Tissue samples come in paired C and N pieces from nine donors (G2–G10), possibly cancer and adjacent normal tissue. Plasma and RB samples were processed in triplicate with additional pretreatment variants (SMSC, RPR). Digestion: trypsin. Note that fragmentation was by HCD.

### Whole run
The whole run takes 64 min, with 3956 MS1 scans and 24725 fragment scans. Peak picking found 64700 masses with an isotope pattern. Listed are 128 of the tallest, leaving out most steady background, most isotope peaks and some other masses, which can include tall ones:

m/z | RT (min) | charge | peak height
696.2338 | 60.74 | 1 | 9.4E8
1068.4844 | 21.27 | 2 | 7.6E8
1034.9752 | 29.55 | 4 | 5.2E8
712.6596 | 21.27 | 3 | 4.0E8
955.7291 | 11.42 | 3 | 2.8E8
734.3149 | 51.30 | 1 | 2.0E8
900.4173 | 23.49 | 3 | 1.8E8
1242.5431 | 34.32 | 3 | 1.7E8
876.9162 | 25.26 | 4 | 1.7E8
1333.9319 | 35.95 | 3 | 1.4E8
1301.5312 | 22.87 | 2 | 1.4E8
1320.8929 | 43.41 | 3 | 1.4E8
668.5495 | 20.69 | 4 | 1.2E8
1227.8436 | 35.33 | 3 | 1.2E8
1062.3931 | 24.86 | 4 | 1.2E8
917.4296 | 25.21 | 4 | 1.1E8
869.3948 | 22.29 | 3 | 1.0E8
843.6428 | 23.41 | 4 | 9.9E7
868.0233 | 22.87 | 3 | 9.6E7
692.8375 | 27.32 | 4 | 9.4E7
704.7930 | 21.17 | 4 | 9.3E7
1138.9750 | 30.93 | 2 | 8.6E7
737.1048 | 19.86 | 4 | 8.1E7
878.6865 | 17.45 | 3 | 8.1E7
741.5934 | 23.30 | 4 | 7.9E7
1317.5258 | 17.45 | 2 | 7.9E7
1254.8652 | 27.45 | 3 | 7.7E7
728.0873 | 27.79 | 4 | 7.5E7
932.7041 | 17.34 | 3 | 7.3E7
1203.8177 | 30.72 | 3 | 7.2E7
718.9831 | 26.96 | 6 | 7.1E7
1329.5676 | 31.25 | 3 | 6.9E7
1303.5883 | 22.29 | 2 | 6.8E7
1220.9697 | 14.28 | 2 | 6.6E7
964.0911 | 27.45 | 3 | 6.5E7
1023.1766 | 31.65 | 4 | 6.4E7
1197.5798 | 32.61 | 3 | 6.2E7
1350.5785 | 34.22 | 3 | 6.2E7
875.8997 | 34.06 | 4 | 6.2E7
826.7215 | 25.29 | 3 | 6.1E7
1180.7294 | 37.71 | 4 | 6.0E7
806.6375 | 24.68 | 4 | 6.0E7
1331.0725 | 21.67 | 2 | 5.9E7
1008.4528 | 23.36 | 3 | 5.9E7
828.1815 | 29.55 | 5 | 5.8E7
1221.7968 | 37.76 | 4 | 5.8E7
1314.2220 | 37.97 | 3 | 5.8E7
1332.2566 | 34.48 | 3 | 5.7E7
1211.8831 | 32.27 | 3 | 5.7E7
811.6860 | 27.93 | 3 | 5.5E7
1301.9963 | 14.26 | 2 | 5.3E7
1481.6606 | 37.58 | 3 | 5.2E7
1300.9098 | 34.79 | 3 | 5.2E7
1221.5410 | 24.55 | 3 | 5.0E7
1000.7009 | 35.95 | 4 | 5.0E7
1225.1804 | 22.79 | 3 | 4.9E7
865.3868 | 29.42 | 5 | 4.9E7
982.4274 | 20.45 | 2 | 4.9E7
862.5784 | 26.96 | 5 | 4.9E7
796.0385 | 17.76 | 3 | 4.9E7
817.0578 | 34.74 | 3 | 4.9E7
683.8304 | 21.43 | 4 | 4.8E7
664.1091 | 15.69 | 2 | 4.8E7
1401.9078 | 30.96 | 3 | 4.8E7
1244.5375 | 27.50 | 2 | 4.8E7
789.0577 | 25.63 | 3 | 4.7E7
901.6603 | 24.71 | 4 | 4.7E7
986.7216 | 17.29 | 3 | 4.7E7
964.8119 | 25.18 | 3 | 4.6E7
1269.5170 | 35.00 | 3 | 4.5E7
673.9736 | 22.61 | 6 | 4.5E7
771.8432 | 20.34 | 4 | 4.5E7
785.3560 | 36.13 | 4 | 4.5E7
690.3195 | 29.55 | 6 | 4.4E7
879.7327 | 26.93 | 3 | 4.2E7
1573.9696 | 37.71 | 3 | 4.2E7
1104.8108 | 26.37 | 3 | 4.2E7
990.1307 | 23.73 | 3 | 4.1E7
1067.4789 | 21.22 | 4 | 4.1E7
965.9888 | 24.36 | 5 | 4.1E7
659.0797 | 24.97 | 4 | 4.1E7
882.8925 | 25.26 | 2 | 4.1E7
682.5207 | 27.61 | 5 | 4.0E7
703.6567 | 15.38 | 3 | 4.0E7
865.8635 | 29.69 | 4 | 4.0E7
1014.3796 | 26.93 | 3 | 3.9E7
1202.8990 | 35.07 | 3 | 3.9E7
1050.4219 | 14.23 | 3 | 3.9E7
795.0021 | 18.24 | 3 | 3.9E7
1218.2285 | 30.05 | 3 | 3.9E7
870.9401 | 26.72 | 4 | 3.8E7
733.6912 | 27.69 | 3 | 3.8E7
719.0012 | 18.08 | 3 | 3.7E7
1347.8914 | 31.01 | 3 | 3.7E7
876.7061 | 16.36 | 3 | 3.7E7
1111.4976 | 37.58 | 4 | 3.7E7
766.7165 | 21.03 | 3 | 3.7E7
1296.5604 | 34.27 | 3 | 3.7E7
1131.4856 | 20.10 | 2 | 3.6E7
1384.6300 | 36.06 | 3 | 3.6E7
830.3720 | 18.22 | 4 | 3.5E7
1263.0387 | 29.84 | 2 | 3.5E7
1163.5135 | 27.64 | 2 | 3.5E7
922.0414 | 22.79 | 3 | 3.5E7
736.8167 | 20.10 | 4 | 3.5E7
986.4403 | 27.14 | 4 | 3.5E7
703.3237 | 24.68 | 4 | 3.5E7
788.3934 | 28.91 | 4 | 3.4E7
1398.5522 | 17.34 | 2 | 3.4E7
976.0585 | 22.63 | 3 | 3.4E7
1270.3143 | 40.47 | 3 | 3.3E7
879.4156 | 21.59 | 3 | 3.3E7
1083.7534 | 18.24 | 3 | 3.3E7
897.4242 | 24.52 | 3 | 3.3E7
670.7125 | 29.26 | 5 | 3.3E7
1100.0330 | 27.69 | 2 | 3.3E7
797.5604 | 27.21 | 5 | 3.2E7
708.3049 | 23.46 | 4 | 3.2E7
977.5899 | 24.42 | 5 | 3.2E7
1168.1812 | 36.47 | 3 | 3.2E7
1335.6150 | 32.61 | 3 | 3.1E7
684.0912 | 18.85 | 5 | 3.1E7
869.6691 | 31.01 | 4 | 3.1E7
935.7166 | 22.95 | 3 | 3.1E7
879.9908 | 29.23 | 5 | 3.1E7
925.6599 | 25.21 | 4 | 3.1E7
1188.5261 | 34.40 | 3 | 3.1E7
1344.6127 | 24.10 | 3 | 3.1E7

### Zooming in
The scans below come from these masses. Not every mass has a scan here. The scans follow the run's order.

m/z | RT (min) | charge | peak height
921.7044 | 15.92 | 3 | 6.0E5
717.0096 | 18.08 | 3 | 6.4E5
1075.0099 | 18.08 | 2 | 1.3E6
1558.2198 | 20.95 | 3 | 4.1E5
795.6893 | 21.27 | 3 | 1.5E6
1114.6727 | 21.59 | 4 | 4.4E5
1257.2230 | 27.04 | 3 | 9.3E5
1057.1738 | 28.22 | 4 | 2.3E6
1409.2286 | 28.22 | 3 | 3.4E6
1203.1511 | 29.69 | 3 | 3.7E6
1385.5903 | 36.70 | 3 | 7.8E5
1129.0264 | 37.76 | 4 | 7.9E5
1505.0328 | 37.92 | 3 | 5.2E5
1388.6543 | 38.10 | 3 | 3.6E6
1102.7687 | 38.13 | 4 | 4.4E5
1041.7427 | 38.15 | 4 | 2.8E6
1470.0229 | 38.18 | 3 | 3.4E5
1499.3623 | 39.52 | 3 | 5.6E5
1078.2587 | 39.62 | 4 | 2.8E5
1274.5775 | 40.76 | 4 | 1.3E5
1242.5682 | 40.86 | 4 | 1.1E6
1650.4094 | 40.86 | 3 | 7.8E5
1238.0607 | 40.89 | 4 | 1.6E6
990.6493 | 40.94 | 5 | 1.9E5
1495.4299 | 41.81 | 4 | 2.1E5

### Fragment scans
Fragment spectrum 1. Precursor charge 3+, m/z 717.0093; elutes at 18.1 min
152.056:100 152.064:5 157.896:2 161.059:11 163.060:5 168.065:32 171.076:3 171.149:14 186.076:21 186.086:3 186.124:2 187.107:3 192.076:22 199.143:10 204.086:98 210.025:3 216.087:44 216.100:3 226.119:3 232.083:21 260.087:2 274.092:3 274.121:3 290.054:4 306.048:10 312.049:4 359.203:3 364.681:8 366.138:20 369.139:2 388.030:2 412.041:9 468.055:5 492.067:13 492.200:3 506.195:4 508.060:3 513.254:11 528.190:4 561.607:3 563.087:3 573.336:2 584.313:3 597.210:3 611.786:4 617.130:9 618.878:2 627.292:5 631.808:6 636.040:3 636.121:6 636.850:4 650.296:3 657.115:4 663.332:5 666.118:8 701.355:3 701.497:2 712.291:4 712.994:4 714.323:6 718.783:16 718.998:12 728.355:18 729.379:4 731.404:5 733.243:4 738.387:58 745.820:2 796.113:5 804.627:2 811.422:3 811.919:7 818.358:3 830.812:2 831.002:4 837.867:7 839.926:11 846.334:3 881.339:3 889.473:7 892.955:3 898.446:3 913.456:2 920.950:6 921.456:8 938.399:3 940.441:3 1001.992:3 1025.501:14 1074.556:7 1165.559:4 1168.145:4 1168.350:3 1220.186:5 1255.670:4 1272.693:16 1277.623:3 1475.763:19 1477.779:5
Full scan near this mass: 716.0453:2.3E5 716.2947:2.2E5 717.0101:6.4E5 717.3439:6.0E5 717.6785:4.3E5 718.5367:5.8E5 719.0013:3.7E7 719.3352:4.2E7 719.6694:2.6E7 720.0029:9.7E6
Rank 1: VVAN[Glycan:HexNAc2Hex2Fuc1]GTGTQGQLK
ID confidence: 0.90
Annotation: 168.065 HexNAc-2H2O | 171.149 a2 | 186.076 HexNAc-H2O | 199.143 b2 | 204.086 HexNAc | 216.100 GTG internal | 366.138 HexHexNAc | 528.190 Hex2HexNAc | 573.336 y5 | 636.850 Y0²⁺ | 731.404 y7 | 738.387 Y1²⁺ | 811.422 Y1+Fuc²⁺ | 839.926 Y2²⁺ | 889.473 y9 | 920.950 Y3²⁺ | 921.456 Y3²⁺ M+1 | 1074.556 y11 | 1272.693 Y0 | 1475.763 Y1

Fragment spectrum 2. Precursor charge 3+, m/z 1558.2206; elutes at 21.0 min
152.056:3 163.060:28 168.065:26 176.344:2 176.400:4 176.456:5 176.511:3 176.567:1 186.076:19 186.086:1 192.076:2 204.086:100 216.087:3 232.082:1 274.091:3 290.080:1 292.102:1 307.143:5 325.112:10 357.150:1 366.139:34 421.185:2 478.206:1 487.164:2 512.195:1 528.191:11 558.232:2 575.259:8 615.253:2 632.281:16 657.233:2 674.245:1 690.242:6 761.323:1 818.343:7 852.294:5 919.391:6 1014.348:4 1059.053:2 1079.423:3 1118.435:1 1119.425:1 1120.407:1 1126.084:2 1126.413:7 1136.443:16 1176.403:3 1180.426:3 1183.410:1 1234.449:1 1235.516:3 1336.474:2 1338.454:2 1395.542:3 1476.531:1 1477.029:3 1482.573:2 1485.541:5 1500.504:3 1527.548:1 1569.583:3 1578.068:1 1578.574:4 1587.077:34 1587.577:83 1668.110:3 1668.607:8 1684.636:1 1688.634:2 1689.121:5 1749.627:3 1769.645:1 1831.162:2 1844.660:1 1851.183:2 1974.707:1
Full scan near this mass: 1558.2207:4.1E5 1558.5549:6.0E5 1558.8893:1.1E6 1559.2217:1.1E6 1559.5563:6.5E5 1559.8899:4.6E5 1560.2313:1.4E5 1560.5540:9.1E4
Rank 1: NANGSYTC[Carbamidomethyl]EEC[Carbamidomethyl]DSSC[Carbamidomethyl]VGC[Carbamidomethyl]TGEGPGNC[Carbamidomethyl]K with an N-glycan of about 1703 Da, composition not settled
ID confidence: 0.90
Annotation: 168.065 HexNAc-2H2O | 186.076 HexNAc-H2O | 186.086 b2 | 204.086 HexNAc | 290.080 C[Carbamidomethyl]E internal | 307.143 y2 | 357.150 b4 | 366.139 HexHexNAc | 421.185 y3 | 478.206 y4 | 528.191 Hex2HexNAc | 558.232 y5-NH3 | 575.259 y5 | 615.253 y6-NH3 | 632.281 y6 | 761.323 y7 | 818.343 y8 | 919.391 y9 | 1079.423 y10 | 1118.435 y11-H2O | 1119.425 y11-NH3 | 1126.084 Y2³⁺ | 1126.413 b10 | 1136.443 y11 | 1235.516 y12 | 1395.542 y13 | 1482.573 y14 | 1485.541 Y0²⁺ | 1587.077 Y1²⁺ | 1587.577 Y1²⁺ M+1 | 1684.636 y16 | 1769.645 Y3²⁺ | 1844.660 y17

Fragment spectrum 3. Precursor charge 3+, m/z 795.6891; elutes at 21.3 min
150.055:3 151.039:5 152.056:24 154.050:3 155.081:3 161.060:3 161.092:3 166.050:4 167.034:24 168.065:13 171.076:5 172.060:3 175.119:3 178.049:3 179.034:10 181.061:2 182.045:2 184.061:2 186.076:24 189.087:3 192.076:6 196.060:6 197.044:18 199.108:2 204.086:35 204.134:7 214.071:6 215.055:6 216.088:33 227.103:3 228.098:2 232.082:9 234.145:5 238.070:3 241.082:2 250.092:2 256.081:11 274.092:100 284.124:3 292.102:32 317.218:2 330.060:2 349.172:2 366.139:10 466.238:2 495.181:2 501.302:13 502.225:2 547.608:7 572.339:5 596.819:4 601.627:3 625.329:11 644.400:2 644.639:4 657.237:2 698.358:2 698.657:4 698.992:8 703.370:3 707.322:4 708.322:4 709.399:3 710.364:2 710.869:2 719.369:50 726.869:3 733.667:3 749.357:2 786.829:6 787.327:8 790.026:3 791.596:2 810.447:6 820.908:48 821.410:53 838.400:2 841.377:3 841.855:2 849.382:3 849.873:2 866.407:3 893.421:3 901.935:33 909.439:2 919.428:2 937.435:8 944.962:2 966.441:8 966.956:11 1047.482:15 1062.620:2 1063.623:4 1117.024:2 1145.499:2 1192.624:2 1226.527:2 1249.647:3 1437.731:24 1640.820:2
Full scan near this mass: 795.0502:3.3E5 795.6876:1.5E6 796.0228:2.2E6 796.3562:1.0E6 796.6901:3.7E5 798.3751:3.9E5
Rank 1: STGPEGVTHAPSLGK, carrying O-linked sugar of composition HexNAc1Hex1NeuAc2 (+947.323 Da) at an undetermined site
ID confidence: 0.90
Annotation: 155.081 GP internal | 161.092 a2 | 168.065 HexNAc-2H2O | 171.076 b2-H2O | 186.076 HexNAc-H2O | 189.087 b2 | 199.108 PE-CO internal | 204.086 HexNAc | 204.134 y2 | 227.103 PE internal | 228.098 b3-H2O | 274.092 NeuAc-H2O | 284.124 GPE internal | 292.102 NeuAc | 317.218 y3 | 366.139 HexHexNAc | 501.302 y5 | 547.608 Y1³⁺ | 572.339 y6 | 596.819 y12²⁺ | 625.329 y13²⁺ | 657.237 HexHexNAcNeuAc | 709.399 y7 | 719.369 Y0²⁺ | 810.447 y8 | 820.908 Y1²⁺ | 821.410 Y1²⁺ M+1 | 838.400 a9 | 866.407 b9 | 909.439 a10 | 919.428 b10-H2O | 937.435 b10 | 1192.624 y12 | 1249.647 y13 | 1437.731 Y0 | 1640.820 Y1

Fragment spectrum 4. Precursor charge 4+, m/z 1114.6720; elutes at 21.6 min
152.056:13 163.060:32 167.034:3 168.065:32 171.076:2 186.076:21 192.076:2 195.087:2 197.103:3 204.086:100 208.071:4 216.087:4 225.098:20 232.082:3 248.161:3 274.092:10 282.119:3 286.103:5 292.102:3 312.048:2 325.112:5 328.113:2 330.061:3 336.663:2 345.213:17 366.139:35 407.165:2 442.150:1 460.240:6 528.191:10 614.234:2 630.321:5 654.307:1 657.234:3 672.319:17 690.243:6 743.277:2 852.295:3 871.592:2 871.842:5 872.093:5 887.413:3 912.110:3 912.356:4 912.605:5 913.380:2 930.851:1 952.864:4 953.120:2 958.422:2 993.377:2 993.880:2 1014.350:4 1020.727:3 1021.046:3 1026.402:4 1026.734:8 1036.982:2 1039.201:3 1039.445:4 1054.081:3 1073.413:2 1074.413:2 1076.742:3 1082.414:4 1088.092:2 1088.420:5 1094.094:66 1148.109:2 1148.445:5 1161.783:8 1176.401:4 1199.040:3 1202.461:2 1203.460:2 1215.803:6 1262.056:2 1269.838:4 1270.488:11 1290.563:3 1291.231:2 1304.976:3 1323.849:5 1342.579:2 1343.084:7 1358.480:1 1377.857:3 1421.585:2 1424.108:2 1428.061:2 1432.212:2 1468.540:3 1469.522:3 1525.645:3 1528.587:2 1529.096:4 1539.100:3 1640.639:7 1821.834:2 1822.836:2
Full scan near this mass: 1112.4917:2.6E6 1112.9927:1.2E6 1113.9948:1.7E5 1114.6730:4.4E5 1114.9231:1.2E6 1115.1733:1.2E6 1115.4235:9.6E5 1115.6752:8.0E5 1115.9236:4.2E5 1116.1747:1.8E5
Rank 1: SHGC[Carbamidomethyl]TAEGLC[Carbamidomethyl]C[Carbamidomethyl]HSEC[Carbamidomethyl]LGNC[Carbamidomethyl]SQPDDPTK plus an N-glycan near 1378 Da; its composition is open
ID confidence: 0.90
Annotation: 168.065 HexNAc-2H2O | 186.076 HexNAc-H2O | 195.087 HG internal | 197.103 a2 | 204.086 HexNAc | 225.098 b2 | 248.161 y2 | 282.119 b3 | 328.113 PDD internal | 336.663 y6²⁺ | 345.213 y3 | 366.139 HexHexNAc | 442.150 b4 | 460.240 y4 | 528.191 Hex2HexNAc | 614.234 b6 | 654.307 y6-H2O | 672.319 y6 | 743.277 b7 | 871.592 Y2⁴⁺ | 871.842 Y2⁴⁺ M+1 | 872.093 Y2⁴⁺ M+2 | 887.413 y8 | 912.110 Y3⁴⁺ | 912.356 Y3⁴⁺ M+1 | 912.605 Y3⁴⁺ M+2 | 913.380 b9 | 993.880 y17-H2O²⁺ | 1026.402 Y0³⁺ | 1026.734 Y0³⁺ M+1 | 1073.413 b10 | 1074.413 b10 M+1 | 1094.094 Y1³⁺ | 1161.783 Y2³⁺ | 1215.803 Y3³⁺ | 1323.849 Y5³⁺ | 1358.480 b24-NH3²⁺ | 1539.100 Y0²⁺ | 1640.639 Y1²⁺

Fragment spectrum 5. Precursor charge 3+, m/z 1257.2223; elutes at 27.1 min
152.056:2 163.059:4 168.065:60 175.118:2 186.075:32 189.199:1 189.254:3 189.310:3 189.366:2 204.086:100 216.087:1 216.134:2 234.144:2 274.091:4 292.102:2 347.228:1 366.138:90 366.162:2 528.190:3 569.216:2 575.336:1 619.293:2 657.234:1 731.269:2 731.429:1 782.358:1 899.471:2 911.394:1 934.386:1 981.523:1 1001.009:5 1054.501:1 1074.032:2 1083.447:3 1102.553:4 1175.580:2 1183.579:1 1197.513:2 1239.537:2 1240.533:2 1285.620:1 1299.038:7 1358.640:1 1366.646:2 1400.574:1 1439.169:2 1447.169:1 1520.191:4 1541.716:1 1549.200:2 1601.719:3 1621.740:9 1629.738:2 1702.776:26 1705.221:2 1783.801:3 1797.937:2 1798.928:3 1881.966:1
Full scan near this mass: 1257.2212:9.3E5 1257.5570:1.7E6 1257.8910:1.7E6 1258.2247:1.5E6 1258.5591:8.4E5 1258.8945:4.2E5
Rank 1: IISKNC[Carbamidomethyl]TSYGVLDISK carrying about 1972 Da of N-glycan of unsettled composition
ID confidence: 0.90
Annotation: 168.065 HexNAc-2H2O | 186.075 HexNAc-H2O | 204.086 HexNAc | 216.134 y2-H2O | 234.144 y2 | 347.228 y3 | 366.138 HexHexNAc | 528.190 Hex2HexNAc | 575.336 y5 | 731.429 y7 | 899.471 Y0²⁺ | 981.523 y9 | 1001.009 Y1²⁺ | 1074.032 Y1+Fuc²⁺ | 1102.553 Y2²⁺ | 1175.580 Y2+Fuc²⁺ | 1183.579 Y3²⁺ | 1797.937 Y0 | 1798.928 Y0 M+1

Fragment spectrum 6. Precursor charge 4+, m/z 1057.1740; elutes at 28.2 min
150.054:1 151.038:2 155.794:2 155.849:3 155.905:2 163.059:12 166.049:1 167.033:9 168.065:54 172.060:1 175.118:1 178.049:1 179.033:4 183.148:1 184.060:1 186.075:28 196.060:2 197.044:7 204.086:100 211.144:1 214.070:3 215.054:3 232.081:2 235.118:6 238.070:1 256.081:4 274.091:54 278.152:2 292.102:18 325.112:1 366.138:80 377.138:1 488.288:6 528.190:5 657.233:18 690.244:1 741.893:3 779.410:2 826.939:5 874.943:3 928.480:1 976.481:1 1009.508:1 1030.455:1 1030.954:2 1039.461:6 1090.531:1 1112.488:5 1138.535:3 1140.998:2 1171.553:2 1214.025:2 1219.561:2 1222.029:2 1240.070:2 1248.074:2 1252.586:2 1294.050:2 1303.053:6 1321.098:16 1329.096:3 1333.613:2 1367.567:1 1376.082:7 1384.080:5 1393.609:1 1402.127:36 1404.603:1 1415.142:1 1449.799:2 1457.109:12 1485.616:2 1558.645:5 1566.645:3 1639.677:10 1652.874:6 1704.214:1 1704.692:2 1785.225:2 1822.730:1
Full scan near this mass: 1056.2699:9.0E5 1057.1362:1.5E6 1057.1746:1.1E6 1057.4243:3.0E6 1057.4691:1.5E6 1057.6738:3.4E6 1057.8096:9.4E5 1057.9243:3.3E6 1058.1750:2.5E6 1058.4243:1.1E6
Rank 1: HPC[Carbamidomethyl]N[Glycan:HexNAc4Hex5Fuc1NeuAc2]ITEEDYQPLMK
ID confidence: 0.90
Annotation: 168.065 HexNAc-2H2O | 183.148 PL-CO internal | 186.075 HexNAc-H2O | 204.086 HexNAc | 211.144 PL internal | 235.118 b2 | 274.091 NeuAc-H2O | 278.152 y2 | 292.102 NeuAc | 366.138 HexHexNAc | 377.138 b3-H2O | 488.288 y4 | 528.190 Hex2HexNAc | 657.233 HexHexNAcNeuAc | 779.410 y6 | 1039.461 Y1²⁺ | 1112.488 Y1+Fuc²⁺ | 1140.998 Y2²⁺ | 1214.025 Y2+Fuc²⁺ | 1222.029 Y3²⁺ | 1303.053 Y4²⁺ | 1384.080 Y5²⁺

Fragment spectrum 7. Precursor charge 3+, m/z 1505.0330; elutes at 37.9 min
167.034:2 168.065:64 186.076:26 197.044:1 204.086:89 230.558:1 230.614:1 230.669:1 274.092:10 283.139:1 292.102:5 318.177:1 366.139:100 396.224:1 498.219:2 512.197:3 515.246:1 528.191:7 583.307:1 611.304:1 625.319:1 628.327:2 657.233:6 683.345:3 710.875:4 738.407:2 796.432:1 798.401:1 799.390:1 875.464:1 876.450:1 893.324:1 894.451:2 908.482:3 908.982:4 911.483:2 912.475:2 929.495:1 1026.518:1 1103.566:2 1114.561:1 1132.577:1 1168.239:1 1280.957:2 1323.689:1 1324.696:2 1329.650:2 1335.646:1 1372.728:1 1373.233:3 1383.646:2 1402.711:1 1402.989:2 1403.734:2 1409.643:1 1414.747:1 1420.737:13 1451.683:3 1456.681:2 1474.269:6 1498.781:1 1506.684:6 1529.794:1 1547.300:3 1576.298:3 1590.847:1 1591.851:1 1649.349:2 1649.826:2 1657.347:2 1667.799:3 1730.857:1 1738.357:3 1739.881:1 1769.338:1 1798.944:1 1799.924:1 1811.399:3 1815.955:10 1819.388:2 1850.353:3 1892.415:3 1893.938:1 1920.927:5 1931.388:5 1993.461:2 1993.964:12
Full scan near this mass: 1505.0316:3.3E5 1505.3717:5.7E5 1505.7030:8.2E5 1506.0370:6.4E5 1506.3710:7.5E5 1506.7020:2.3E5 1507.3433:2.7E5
Rank 1: IADTNITSIPQGLPPSLTELHLDGNK with an N-glycan of about 1769 Da, composition not settled
ID confidence: 0.90
Annotation: 168.065 HexNAc-2H2O | 186.076 HexNAc-H2O | 204.086 HexNAc | 283.139 PQG internal | 318.177 y3 | 366.139 HexHexNAc | 396.224 IPQG internal | 498.219 b5-NH3 | 512.197 HexHexNAcFuc | 515.246 b5 | 528.191 Hex2HexNAc | 611.304 b6-NH3 | 625.319 PPSLTE internal | 628.327 b6 | 683.345 y6 | 710.875 y13²⁺ | 796.432 y7 | 798.401 b8-H2O | 799.390 b8-NH3 | 908.482 y17²⁺ | 908.982 y17²⁺ M+1 | 911.483 b9-H2O | 912.475 b9-NH3 | 929.495 b9 | 1026.518 y9 | 1323.689 y12 | 1324.696 b13 | 1372.728 Y0²⁺ | 1373.233 Y0²⁺ M+1 | 1403.734 b14-H2O | 1420.737 y13 | 1474.269 Y1²⁺ | 1547.300 Y1+Fuc²⁺ | 1590.847 y15 | 1591.851 y15 M+1 | 1798.944 y17-NH3 | 1815.955 y17

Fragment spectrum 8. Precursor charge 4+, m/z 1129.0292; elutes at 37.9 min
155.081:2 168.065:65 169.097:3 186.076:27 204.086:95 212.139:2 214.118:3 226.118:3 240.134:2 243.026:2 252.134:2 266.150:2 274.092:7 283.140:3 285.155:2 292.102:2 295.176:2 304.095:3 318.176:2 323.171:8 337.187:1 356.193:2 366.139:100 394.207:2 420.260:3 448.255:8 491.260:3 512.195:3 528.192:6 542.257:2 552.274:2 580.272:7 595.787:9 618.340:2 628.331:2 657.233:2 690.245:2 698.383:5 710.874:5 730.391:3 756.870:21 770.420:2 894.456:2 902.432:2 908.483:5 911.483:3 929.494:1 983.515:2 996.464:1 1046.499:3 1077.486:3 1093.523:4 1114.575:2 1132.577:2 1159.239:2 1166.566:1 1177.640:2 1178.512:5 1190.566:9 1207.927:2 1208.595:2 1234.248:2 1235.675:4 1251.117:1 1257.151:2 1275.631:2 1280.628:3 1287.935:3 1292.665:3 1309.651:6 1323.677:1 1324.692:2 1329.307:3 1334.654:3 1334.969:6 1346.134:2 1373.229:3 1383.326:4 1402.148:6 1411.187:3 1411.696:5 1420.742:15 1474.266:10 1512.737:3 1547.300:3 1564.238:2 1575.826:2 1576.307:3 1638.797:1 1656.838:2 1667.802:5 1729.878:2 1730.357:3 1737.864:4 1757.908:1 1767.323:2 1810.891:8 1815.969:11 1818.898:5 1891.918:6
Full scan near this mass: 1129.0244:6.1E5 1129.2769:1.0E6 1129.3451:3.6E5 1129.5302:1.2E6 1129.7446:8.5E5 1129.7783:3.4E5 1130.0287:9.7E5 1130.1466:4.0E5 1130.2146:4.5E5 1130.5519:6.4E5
Rank 1: IADTNITSIPQGLPPSLTELHLDGNK plus an N-glycan near 1769 Da; its composition is open
ID confidence: 0.90
Annotation: 168.065 HexNAc-2H2O | 186.076 HexNAc-H2O | 204.086 HexNAc | 226.118 PQ internal | 266.150 y7³⁺ | 283.140 PQG internal | 318.176 y3 | 366.139 HexHexNAc | 512.195 HexHexNAcFuc | 528.192 Hex2HexNAc | 628.331 b6 | 710.874 y13²⁺ | 908.483 y17²⁺ | 911.483 b9-H2O | 929.494 b9 | 1323.677 y12 | 1324.692 b13 | 1420.742 y13 | 1474.266 Y1²⁺ | 1547.300 Y1+Fuc²⁺ | 1575.826 Y2²⁺ | 1656.838 Y3²⁺ | 1737.864 Y4²⁺ | 1815.969 y17 | 1818.898 Y5²⁺

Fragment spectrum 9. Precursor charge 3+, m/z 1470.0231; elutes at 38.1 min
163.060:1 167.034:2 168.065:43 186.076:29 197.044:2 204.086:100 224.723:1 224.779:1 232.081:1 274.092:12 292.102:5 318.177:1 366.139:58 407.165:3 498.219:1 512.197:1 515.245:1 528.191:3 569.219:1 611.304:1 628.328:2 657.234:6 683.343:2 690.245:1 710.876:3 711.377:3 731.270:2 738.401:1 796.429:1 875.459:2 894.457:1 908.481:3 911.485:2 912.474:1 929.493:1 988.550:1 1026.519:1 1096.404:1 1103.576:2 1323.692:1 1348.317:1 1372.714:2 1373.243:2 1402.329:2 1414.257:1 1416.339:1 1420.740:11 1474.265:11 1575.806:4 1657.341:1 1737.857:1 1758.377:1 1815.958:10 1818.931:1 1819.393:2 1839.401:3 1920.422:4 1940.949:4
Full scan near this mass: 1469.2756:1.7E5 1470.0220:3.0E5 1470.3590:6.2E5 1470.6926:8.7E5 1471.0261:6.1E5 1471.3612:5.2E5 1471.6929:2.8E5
Rank 1: IADTNITSIPQGLPPSLTELHLDGNK carrying about 1664 Da of N-glycan of unsettled composition
ID confidence: 0.90
Annotation: 168.065 HexNAc-2H2O | 186.076 HexNAc-H2O | 204.086 HexNAc | 318.177 y3 | 366.139 HexHexNAc | 498.219 b5-NH3 | 515.245 b5 | 528.191 Hex2HexNAc | 611.304 b6-NH3 | 628.328 b6 | 683.343 y6 | 710.876 y13²⁺ | 711.377 y13²⁺ M+1 | 796.429 y7 | 908.481 y17²⁺ | 911.485 b9-H2O | 912.474 b9-NH3 | 929.493 b9 | 1026.519 y9 | 1323.692 y12 | 1372.714 Y0²⁺ | 1420.740 y13 | 1474.265 Y1²⁺ | 1575.806 Y2²⁺ | 1737.857 Y4²⁺ | 1815.958 y17

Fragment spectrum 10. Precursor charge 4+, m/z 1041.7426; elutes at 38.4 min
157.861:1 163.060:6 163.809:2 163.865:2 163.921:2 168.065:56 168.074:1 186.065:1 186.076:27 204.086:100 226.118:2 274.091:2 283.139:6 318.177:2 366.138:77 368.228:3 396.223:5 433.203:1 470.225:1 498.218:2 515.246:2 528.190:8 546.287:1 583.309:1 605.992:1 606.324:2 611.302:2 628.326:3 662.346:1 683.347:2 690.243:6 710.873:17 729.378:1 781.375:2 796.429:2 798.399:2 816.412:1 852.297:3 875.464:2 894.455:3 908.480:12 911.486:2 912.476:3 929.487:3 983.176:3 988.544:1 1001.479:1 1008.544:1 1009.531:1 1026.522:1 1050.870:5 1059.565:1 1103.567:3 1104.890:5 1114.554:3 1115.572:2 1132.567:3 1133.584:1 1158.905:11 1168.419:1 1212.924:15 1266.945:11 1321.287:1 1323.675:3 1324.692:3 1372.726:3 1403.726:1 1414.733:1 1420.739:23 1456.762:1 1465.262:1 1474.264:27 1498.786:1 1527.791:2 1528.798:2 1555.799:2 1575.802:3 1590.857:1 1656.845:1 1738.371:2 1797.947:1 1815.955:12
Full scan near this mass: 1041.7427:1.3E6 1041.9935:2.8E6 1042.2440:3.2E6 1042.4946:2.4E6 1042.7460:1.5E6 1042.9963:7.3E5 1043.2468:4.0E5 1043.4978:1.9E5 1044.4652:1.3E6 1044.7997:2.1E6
Rank 1: IADTN[Glycan:HexNAc3Hex5]ITSIPQGLPPSLTELHLDGNK
ID confidence: 0.90
Annotation: 168.065 HexNAc-2H2O | 186.076 HexNAc-H2O | 204.086 HexNAc | 226.118 PQ internal | 283.139 PQG internal | 318.177 y3 | 366.138 HexHexNAc | 396.223 IPQG internal | 433.203 y4 | 498.218 b5-NH3 | 515.246 b5 | 528.190 Hex2HexNAc | 546.287 y5 | 605.992 y17³⁺ | 606.324 y17³⁺ M+1 | 611.302 b6-NH3 | 628.326 b6 | 662.346 y12²⁺ | 683.347 y6 | 710.873 y13²⁺ | 729.378 b7 | 796.429 y7 | 798.399 b8-H2O | 816.412 b8 | 908.480 y17²⁺ | 911.486 b9-H2O | 912.476 b9-NH3 | 929.487 b9 | 983.176 Y1³⁺ | 1008.544 y19²⁺ | 1009.531 b10-NH3 | 1026.522 y9 | 1050.870 Y2³⁺ | 1104.890 Y3³⁺ | 1158.905 Y4³⁺ | 1212.924 Y5³⁺ | 1323.675 y12 | 1324.692 b13 | 1372.726 Y0²⁺ | 1420.739 y13 | 1474.264 Y1²⁺ | 1575.802 Y2²⁺ | 1590.857 y15 | 1656.845 Y3²⁺ | 1797.947 y17-H2O | 1815.955 y17

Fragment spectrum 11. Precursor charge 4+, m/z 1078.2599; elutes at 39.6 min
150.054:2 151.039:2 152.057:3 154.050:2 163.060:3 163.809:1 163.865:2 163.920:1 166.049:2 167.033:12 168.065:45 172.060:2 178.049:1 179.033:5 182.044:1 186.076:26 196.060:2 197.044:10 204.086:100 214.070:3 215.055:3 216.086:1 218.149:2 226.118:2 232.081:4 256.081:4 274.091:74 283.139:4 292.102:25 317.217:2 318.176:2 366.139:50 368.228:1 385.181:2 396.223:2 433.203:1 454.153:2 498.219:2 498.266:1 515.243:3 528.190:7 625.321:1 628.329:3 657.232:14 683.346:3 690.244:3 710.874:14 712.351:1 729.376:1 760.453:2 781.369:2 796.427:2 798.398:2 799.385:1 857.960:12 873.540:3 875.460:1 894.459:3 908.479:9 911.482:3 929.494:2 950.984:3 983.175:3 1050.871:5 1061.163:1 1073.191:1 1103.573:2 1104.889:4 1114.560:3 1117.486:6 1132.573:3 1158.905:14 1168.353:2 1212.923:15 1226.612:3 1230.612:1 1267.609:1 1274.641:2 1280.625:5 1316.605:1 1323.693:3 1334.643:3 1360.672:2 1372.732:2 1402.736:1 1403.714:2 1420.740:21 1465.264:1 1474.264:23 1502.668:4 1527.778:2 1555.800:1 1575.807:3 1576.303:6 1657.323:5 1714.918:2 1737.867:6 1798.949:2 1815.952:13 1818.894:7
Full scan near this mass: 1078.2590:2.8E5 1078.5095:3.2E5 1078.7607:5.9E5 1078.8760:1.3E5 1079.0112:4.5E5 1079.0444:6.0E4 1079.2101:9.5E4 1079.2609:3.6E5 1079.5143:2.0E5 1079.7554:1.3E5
Rank 1: IADTNITSIPQGLPPSLTELHLDGNK plus an N-glycan near 1566 Da; its composition is open
ID confidence: 0.90
Annotation: 168.065 HexNAc-2H2O | 186.076 HexNAc-H2O | 204.086 HexNAc | 226.118 PQ internal | 283.139 PQG internal | 318.176 y3 | 366.139 HexHexNAc | 396.223 IPQG internal | 433.203 y4 | 498.219 b5-NH3 | 515.243 b5 | 528.190 Hex2HexNAc | 625.321 PPSLTE internal | 628.329 b6 | 683.346 y6 | 710.874 y13²⁺ | 712.351 b7-NH3 | 729.376 b7 | 796.427 y7 | 798.398 b8-H2O | 799.385 b8-NH3 | 908.479 y17²⁺ | 911.482 b9-H2O | 929.494 b9 | 983.175 Y1³⁺ | 1050.871 Y2³⁺ | 1104.889 Y3³⁺ | 1158.905 Y4³⁺ | 1212.923 Y5³⁺ | 1323.693 y12 | 1372.732 Y0²⁺ | 1402.736 y13-H2O | 1403.714 y13-NH3 | 1420.740 y13 | 1474.264 Y1²⁺ | 1575.807 Y2²⁺ | 1576.303 Y2²⁺ M+1 | 1737.867 Y4²⁺ | 1815.952 y17 | 1818.894 Y5²⁺

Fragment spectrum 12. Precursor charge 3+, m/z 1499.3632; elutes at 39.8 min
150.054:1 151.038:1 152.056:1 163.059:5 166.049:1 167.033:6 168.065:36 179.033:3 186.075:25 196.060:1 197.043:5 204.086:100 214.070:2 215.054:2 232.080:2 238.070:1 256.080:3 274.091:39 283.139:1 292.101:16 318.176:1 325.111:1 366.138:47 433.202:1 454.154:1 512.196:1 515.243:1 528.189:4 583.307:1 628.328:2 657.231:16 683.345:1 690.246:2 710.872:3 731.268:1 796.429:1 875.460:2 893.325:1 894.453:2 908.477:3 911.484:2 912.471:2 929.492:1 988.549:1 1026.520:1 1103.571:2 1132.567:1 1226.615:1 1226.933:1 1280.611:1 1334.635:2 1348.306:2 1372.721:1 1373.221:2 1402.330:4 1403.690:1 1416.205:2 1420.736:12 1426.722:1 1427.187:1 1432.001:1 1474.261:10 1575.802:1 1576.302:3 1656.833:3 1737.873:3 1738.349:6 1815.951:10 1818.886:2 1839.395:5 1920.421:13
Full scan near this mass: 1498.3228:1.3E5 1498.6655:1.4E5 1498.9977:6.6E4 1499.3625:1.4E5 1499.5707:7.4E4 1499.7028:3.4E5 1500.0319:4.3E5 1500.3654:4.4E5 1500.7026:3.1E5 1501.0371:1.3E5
Rank 1: IADTNITSIPQGLPPSLTELHLDGNK plus an N-glycan near 1752 Da; its composition is open
ID confidence: 0.90
Annotation: 168.065 HexNAc-2H2O | 186.075 HexNAc-H2O | 204.086 HexNAc | 274.091 NeuAc-H2O | 283.139 PQG internal | 292.101 NeuAc | 318.176 y3 | 366.138 HexHexNAc | 433.202 y4 | 515.243 b5 | 528.189 Hex2HexNAc | 628.328 b6 | 657.231 HexHexNAcNeuAc | 683.345 y6 | 710.872 y13²⁺ | 796.429 y7 | 908.477 y17²⁺ | 911.484 b9-H2O | 912.471 b9-NH3 | 929.492 b9 | 1026.520 y9 | 1372.721 Y0²⁺ | 1373.221 Y0²⁺ M+1 | 1420.736 y13 | 1474.261 Y1²⁺ | 1575.802 Y2²⁺ | 1576.302 Y2²⁺ M+1 | 1656.833 Y3²⁺ | 1815.951 y17 | 1818.886 Y5²⁺

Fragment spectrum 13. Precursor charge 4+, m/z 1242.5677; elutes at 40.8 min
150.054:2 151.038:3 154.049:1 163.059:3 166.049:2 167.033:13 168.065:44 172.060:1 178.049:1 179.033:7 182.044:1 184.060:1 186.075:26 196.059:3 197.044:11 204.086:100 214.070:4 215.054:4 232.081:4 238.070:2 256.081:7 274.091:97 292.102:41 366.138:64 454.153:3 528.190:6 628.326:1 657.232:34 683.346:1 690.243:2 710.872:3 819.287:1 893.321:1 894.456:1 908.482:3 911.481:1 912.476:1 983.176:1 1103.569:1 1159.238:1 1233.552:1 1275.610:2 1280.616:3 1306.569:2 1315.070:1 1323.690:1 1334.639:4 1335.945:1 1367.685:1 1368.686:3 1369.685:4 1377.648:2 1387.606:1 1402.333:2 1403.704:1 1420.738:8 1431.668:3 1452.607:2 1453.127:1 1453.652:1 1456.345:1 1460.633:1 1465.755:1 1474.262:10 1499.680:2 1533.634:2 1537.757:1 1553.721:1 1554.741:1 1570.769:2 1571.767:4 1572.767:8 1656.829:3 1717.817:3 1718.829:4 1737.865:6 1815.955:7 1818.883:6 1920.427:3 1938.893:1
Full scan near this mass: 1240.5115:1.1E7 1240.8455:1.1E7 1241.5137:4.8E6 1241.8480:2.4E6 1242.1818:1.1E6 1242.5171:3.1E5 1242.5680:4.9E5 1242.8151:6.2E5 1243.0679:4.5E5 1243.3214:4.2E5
Rank 1: IADTNITSIPQGLPPSLTELHLDGNK plus an N-glycan near 2223 Da; its composition is open
ID confidence: 0.90
Annotation: 168.065 HexNAc-2H2O | 186.075 HexNAc-H2O | 204.086 HexNAc | 366.138 HexHexNAc | 528.190 Hex2HexNAc | 628.326 b6 | 683.346 y6 | 710.872 y13²⁺ | 908.482 y17²⁺ | 911.481 b9-H2O | 983.176 Y1³⁺ | 1323.690 y12 | 1403.704 y13-NH3 | 1420.738 y13 | 1474.262 Y1²⁺ | 1656.829 Y3²⁺ | 1737.865 Y4²⁺ | 1815.955 y17 | 1818.883 Y5²⁺

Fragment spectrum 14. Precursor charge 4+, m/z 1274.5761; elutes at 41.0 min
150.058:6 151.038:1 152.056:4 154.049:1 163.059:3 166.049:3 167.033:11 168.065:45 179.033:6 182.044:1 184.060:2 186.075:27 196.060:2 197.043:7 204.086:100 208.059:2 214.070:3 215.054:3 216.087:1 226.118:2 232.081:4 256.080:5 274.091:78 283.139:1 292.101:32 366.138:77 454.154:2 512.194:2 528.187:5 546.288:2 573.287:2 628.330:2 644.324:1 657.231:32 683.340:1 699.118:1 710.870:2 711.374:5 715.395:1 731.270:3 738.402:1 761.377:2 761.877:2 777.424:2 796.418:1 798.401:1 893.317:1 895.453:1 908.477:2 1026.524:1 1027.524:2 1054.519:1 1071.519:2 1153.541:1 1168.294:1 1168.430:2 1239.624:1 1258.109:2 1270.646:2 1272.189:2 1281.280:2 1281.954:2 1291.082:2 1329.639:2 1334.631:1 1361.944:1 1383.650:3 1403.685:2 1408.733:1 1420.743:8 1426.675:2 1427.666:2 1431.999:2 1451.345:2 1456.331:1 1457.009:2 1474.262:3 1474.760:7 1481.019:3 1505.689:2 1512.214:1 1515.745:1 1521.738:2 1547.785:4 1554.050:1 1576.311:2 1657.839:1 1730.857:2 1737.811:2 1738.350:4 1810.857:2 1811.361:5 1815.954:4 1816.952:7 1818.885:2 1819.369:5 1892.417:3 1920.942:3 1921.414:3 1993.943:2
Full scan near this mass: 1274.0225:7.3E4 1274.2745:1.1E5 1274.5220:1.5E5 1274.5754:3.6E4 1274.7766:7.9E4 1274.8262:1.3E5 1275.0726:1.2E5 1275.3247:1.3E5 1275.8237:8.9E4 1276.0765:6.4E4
Rank 1: IADTN[Glycan:HexNAc4Hex5Fuc1NeuAc2]ITSIPQGLPPSLTELHLDGNK
ID confidence: 0.90
Annotation: 168.065 HexNAc-2H2O | 186.075 HexNAc-H2O | 204.086 HexNAc | 226.118 PQ internal | 274.091 NeuAc-H2O | 283.139 PQG internal | 292.101 NeuAc | 366.138 HexHexNAc | 512.194 HexHexNAcFuc | 528.187 Hex2HexNAc | 546.288 y5 | 628.330 b6 | 657.231 HexHexNAcNeuAc | 683.340 y6 | 710.870 y13²⁺ | 711.374 b7-H2O | 796.418 y7 | 798.401 b8-H2O | 908.477 y17²⁺ | 1026.524 y9 | 1420.743 y13 | 1474.262 Y1²⁺ | 1474.760 Y1²⁺ M+1 | 1815.954 y17 | 1816.952 y17 M+1 | 1818.885 Y5²⁺

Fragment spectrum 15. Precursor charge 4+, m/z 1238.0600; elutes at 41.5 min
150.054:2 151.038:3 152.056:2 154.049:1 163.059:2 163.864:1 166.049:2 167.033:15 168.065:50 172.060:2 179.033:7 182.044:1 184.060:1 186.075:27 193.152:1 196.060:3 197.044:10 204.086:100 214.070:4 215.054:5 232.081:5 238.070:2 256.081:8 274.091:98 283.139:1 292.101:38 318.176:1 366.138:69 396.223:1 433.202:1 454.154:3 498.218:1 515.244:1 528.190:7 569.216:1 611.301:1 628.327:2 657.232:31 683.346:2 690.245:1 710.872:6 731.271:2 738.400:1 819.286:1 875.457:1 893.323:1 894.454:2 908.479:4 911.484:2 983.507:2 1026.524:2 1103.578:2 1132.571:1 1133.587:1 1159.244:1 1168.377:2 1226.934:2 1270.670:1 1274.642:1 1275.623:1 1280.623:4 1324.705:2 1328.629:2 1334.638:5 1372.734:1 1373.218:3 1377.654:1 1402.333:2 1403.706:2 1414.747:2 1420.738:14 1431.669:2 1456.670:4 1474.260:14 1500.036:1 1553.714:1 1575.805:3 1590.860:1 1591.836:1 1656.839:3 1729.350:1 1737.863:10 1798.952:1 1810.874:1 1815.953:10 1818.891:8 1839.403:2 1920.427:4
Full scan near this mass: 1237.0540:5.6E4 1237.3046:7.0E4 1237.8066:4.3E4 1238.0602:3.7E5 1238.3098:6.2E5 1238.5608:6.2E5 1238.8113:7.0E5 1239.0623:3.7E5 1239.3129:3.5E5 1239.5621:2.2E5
Rank 1: IADTN[Glycan:HexNAc4Hex5NeuAc2]ITSIPQGLPPSLTELHLDGNK
ID confidence: 0.90
Annotation: 168.065 HexNAc-2H2O | 186.075 HexNAc-H2O | 204.086 HexNAc | 274.091 NeuAc-H2O | 283.139 PQG internal | 292.101 NeuAc | 318.176 y3 | 366.138 HexHexNAc | 396.223 IPQG internal | 433.202 y4 | 498.218 b5-NH3 | 515.244 b5 | 528.190 Hex2HexNAc | 611.301 b6-NH3 | 628.327 b6 | 657.232 HexHexNAcNeuAc | 683.346 y6 | 710.872 y13²⁺ | 908.479 y17²⁺ | 911.484 b9-H2O | 1026.524 y9 | 1324.705 b13 | 1403.706 y13-NH3 | 1420.738 y13 | 1474.260 Y1²⁺ | 1575.805 Y2²⁺ | 1656.839 Y3²⁺ | 1737.863 Y4²⁺ | 1815.953 y17 | 1818.891 Y5²⁺

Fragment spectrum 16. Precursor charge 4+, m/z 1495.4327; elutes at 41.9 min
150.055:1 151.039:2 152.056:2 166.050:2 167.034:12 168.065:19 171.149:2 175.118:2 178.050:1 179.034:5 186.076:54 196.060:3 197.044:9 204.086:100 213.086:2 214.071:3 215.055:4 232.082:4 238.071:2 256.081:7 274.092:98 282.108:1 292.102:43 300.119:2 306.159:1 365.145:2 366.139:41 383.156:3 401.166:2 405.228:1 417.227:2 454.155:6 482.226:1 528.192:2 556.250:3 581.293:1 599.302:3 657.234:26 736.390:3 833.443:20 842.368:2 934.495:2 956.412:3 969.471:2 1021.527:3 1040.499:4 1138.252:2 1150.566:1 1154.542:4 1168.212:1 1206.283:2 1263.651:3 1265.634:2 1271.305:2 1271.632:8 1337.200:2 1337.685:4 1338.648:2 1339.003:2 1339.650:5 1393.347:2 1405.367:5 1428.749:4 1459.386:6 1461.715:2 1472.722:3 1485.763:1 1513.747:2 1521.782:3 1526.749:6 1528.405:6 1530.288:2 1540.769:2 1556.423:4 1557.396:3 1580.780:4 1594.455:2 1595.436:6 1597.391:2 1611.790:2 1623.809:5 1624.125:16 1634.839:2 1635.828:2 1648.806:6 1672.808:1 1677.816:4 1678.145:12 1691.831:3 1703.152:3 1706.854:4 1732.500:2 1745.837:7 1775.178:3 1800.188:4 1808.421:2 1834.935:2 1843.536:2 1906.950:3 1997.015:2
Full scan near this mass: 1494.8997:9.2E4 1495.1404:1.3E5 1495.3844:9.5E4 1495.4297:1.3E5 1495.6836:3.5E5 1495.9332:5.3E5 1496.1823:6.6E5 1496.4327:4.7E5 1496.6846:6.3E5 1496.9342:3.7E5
Rank 1: unknown

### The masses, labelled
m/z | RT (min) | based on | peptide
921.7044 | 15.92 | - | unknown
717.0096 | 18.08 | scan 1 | VVAN[Glycan:HexNAc2Hex2Fuc1]GTGTQGQLK
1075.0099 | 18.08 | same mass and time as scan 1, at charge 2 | VVAN[Glycan:HexNAc2Hex2Fuc1]GTGTQGQLK
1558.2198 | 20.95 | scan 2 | NANGSYTC[Carbamidomethyl]EEC[Carbamidomethyl]DSSC[Carbamidomethyl]VGC[Carbamidomethyl]TGEGPGNC[Carbamidomethyl]K carrying about 1703 Da of N-glycan of unsettled composition
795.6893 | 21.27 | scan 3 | STGPEGVTHAPSLGK with O-linked sugar of composition HexNAc1Hex1NeuAc2 (+947.323 Da); the site is not settled
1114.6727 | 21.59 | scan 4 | SHGC[Carbamidomethyl]TAEGLC[Carbamidomethyl]C[Carbamidomethyl]HSEC[Carbamidomethyl]LGNC[Carbamidomethyl]SQPDDPTK carrying about 1378 Da of N-glycan of unsettled composition
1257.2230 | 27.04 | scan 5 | IISKNC[Carbamidomethyl]TSYGVLDISK carrying about 1972 Da of N-glycan of unsettled composition
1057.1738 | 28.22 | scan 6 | HPC[Carbamidomethyl]N[Glycan:HexNAc4Hex5Fuc1NeuAc2]ITEEDYQPLMK
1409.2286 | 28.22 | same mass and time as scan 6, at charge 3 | HPC[Carbamidomethyl]N[Glycan:HexNAc4Hex5Fuc1NeuAc2]ITEEDYQPLMK
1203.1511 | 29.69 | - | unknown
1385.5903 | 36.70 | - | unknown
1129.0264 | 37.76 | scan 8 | IADTNITSIPQGLPPSLTELHLDGNK plus an N-glycan near 1769 Da; its composition is open
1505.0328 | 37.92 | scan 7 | IADTNITSIPQGLPPSLTELHLDGNK plus an N-glycan near 1769 Da; its composition is open
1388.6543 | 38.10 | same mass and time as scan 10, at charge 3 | IADTN[Glycan:HexNAc3Hex5]ITSIPQGLPPSLTELHLDGNK
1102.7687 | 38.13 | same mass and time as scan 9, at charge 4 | IADTNITSIPQGLPPSLTELHLDGNK carrying about 1664 Da of N-glycan of unsettled composition
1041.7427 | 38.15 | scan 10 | IADTN[Glycan:HexNAc3Hex5]ITSIPQGLPPSLTELHLDGNK
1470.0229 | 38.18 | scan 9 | IADTNITSIPQGLPPSLTELHLDGNK with an N-glycan of about 1664 Da, composition not settled
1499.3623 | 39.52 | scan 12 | IADTNITSIPQGLPPSLTELHLDGNK with an N-glycan of about 1752 Da, composition not settled
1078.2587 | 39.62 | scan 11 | IADTNITSIPQGLPPSLTELHLDGNK carrying about 1566 Da of N-glycan of unsettled composition
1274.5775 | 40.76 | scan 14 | IADTN[Glycan:HexNAc4Hex5Fuc1NeuAc2]ITSIPQGLPPSLTELHLDGNK
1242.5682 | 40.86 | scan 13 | IADTNITSIPQGLPPSLTELHLDGNK with an N-glycan of about 2223 Da, composition not settled
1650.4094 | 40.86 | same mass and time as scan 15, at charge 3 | IADTN[Glycan:HexNAc4Hex5NeuAc2]ITSIPQGLPPSLTELHLDGNK
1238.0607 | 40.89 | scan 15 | IADTN[Glycan:HexNAc4Hex5NeuAc2]ITSIPQGLPPSLTELHLDGNK
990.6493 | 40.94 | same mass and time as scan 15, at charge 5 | IADTN[Glycan:HexNAc4Hex5NeuAc2]ITSIPQGLPPSLTELHLDGNK
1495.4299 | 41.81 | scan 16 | unknown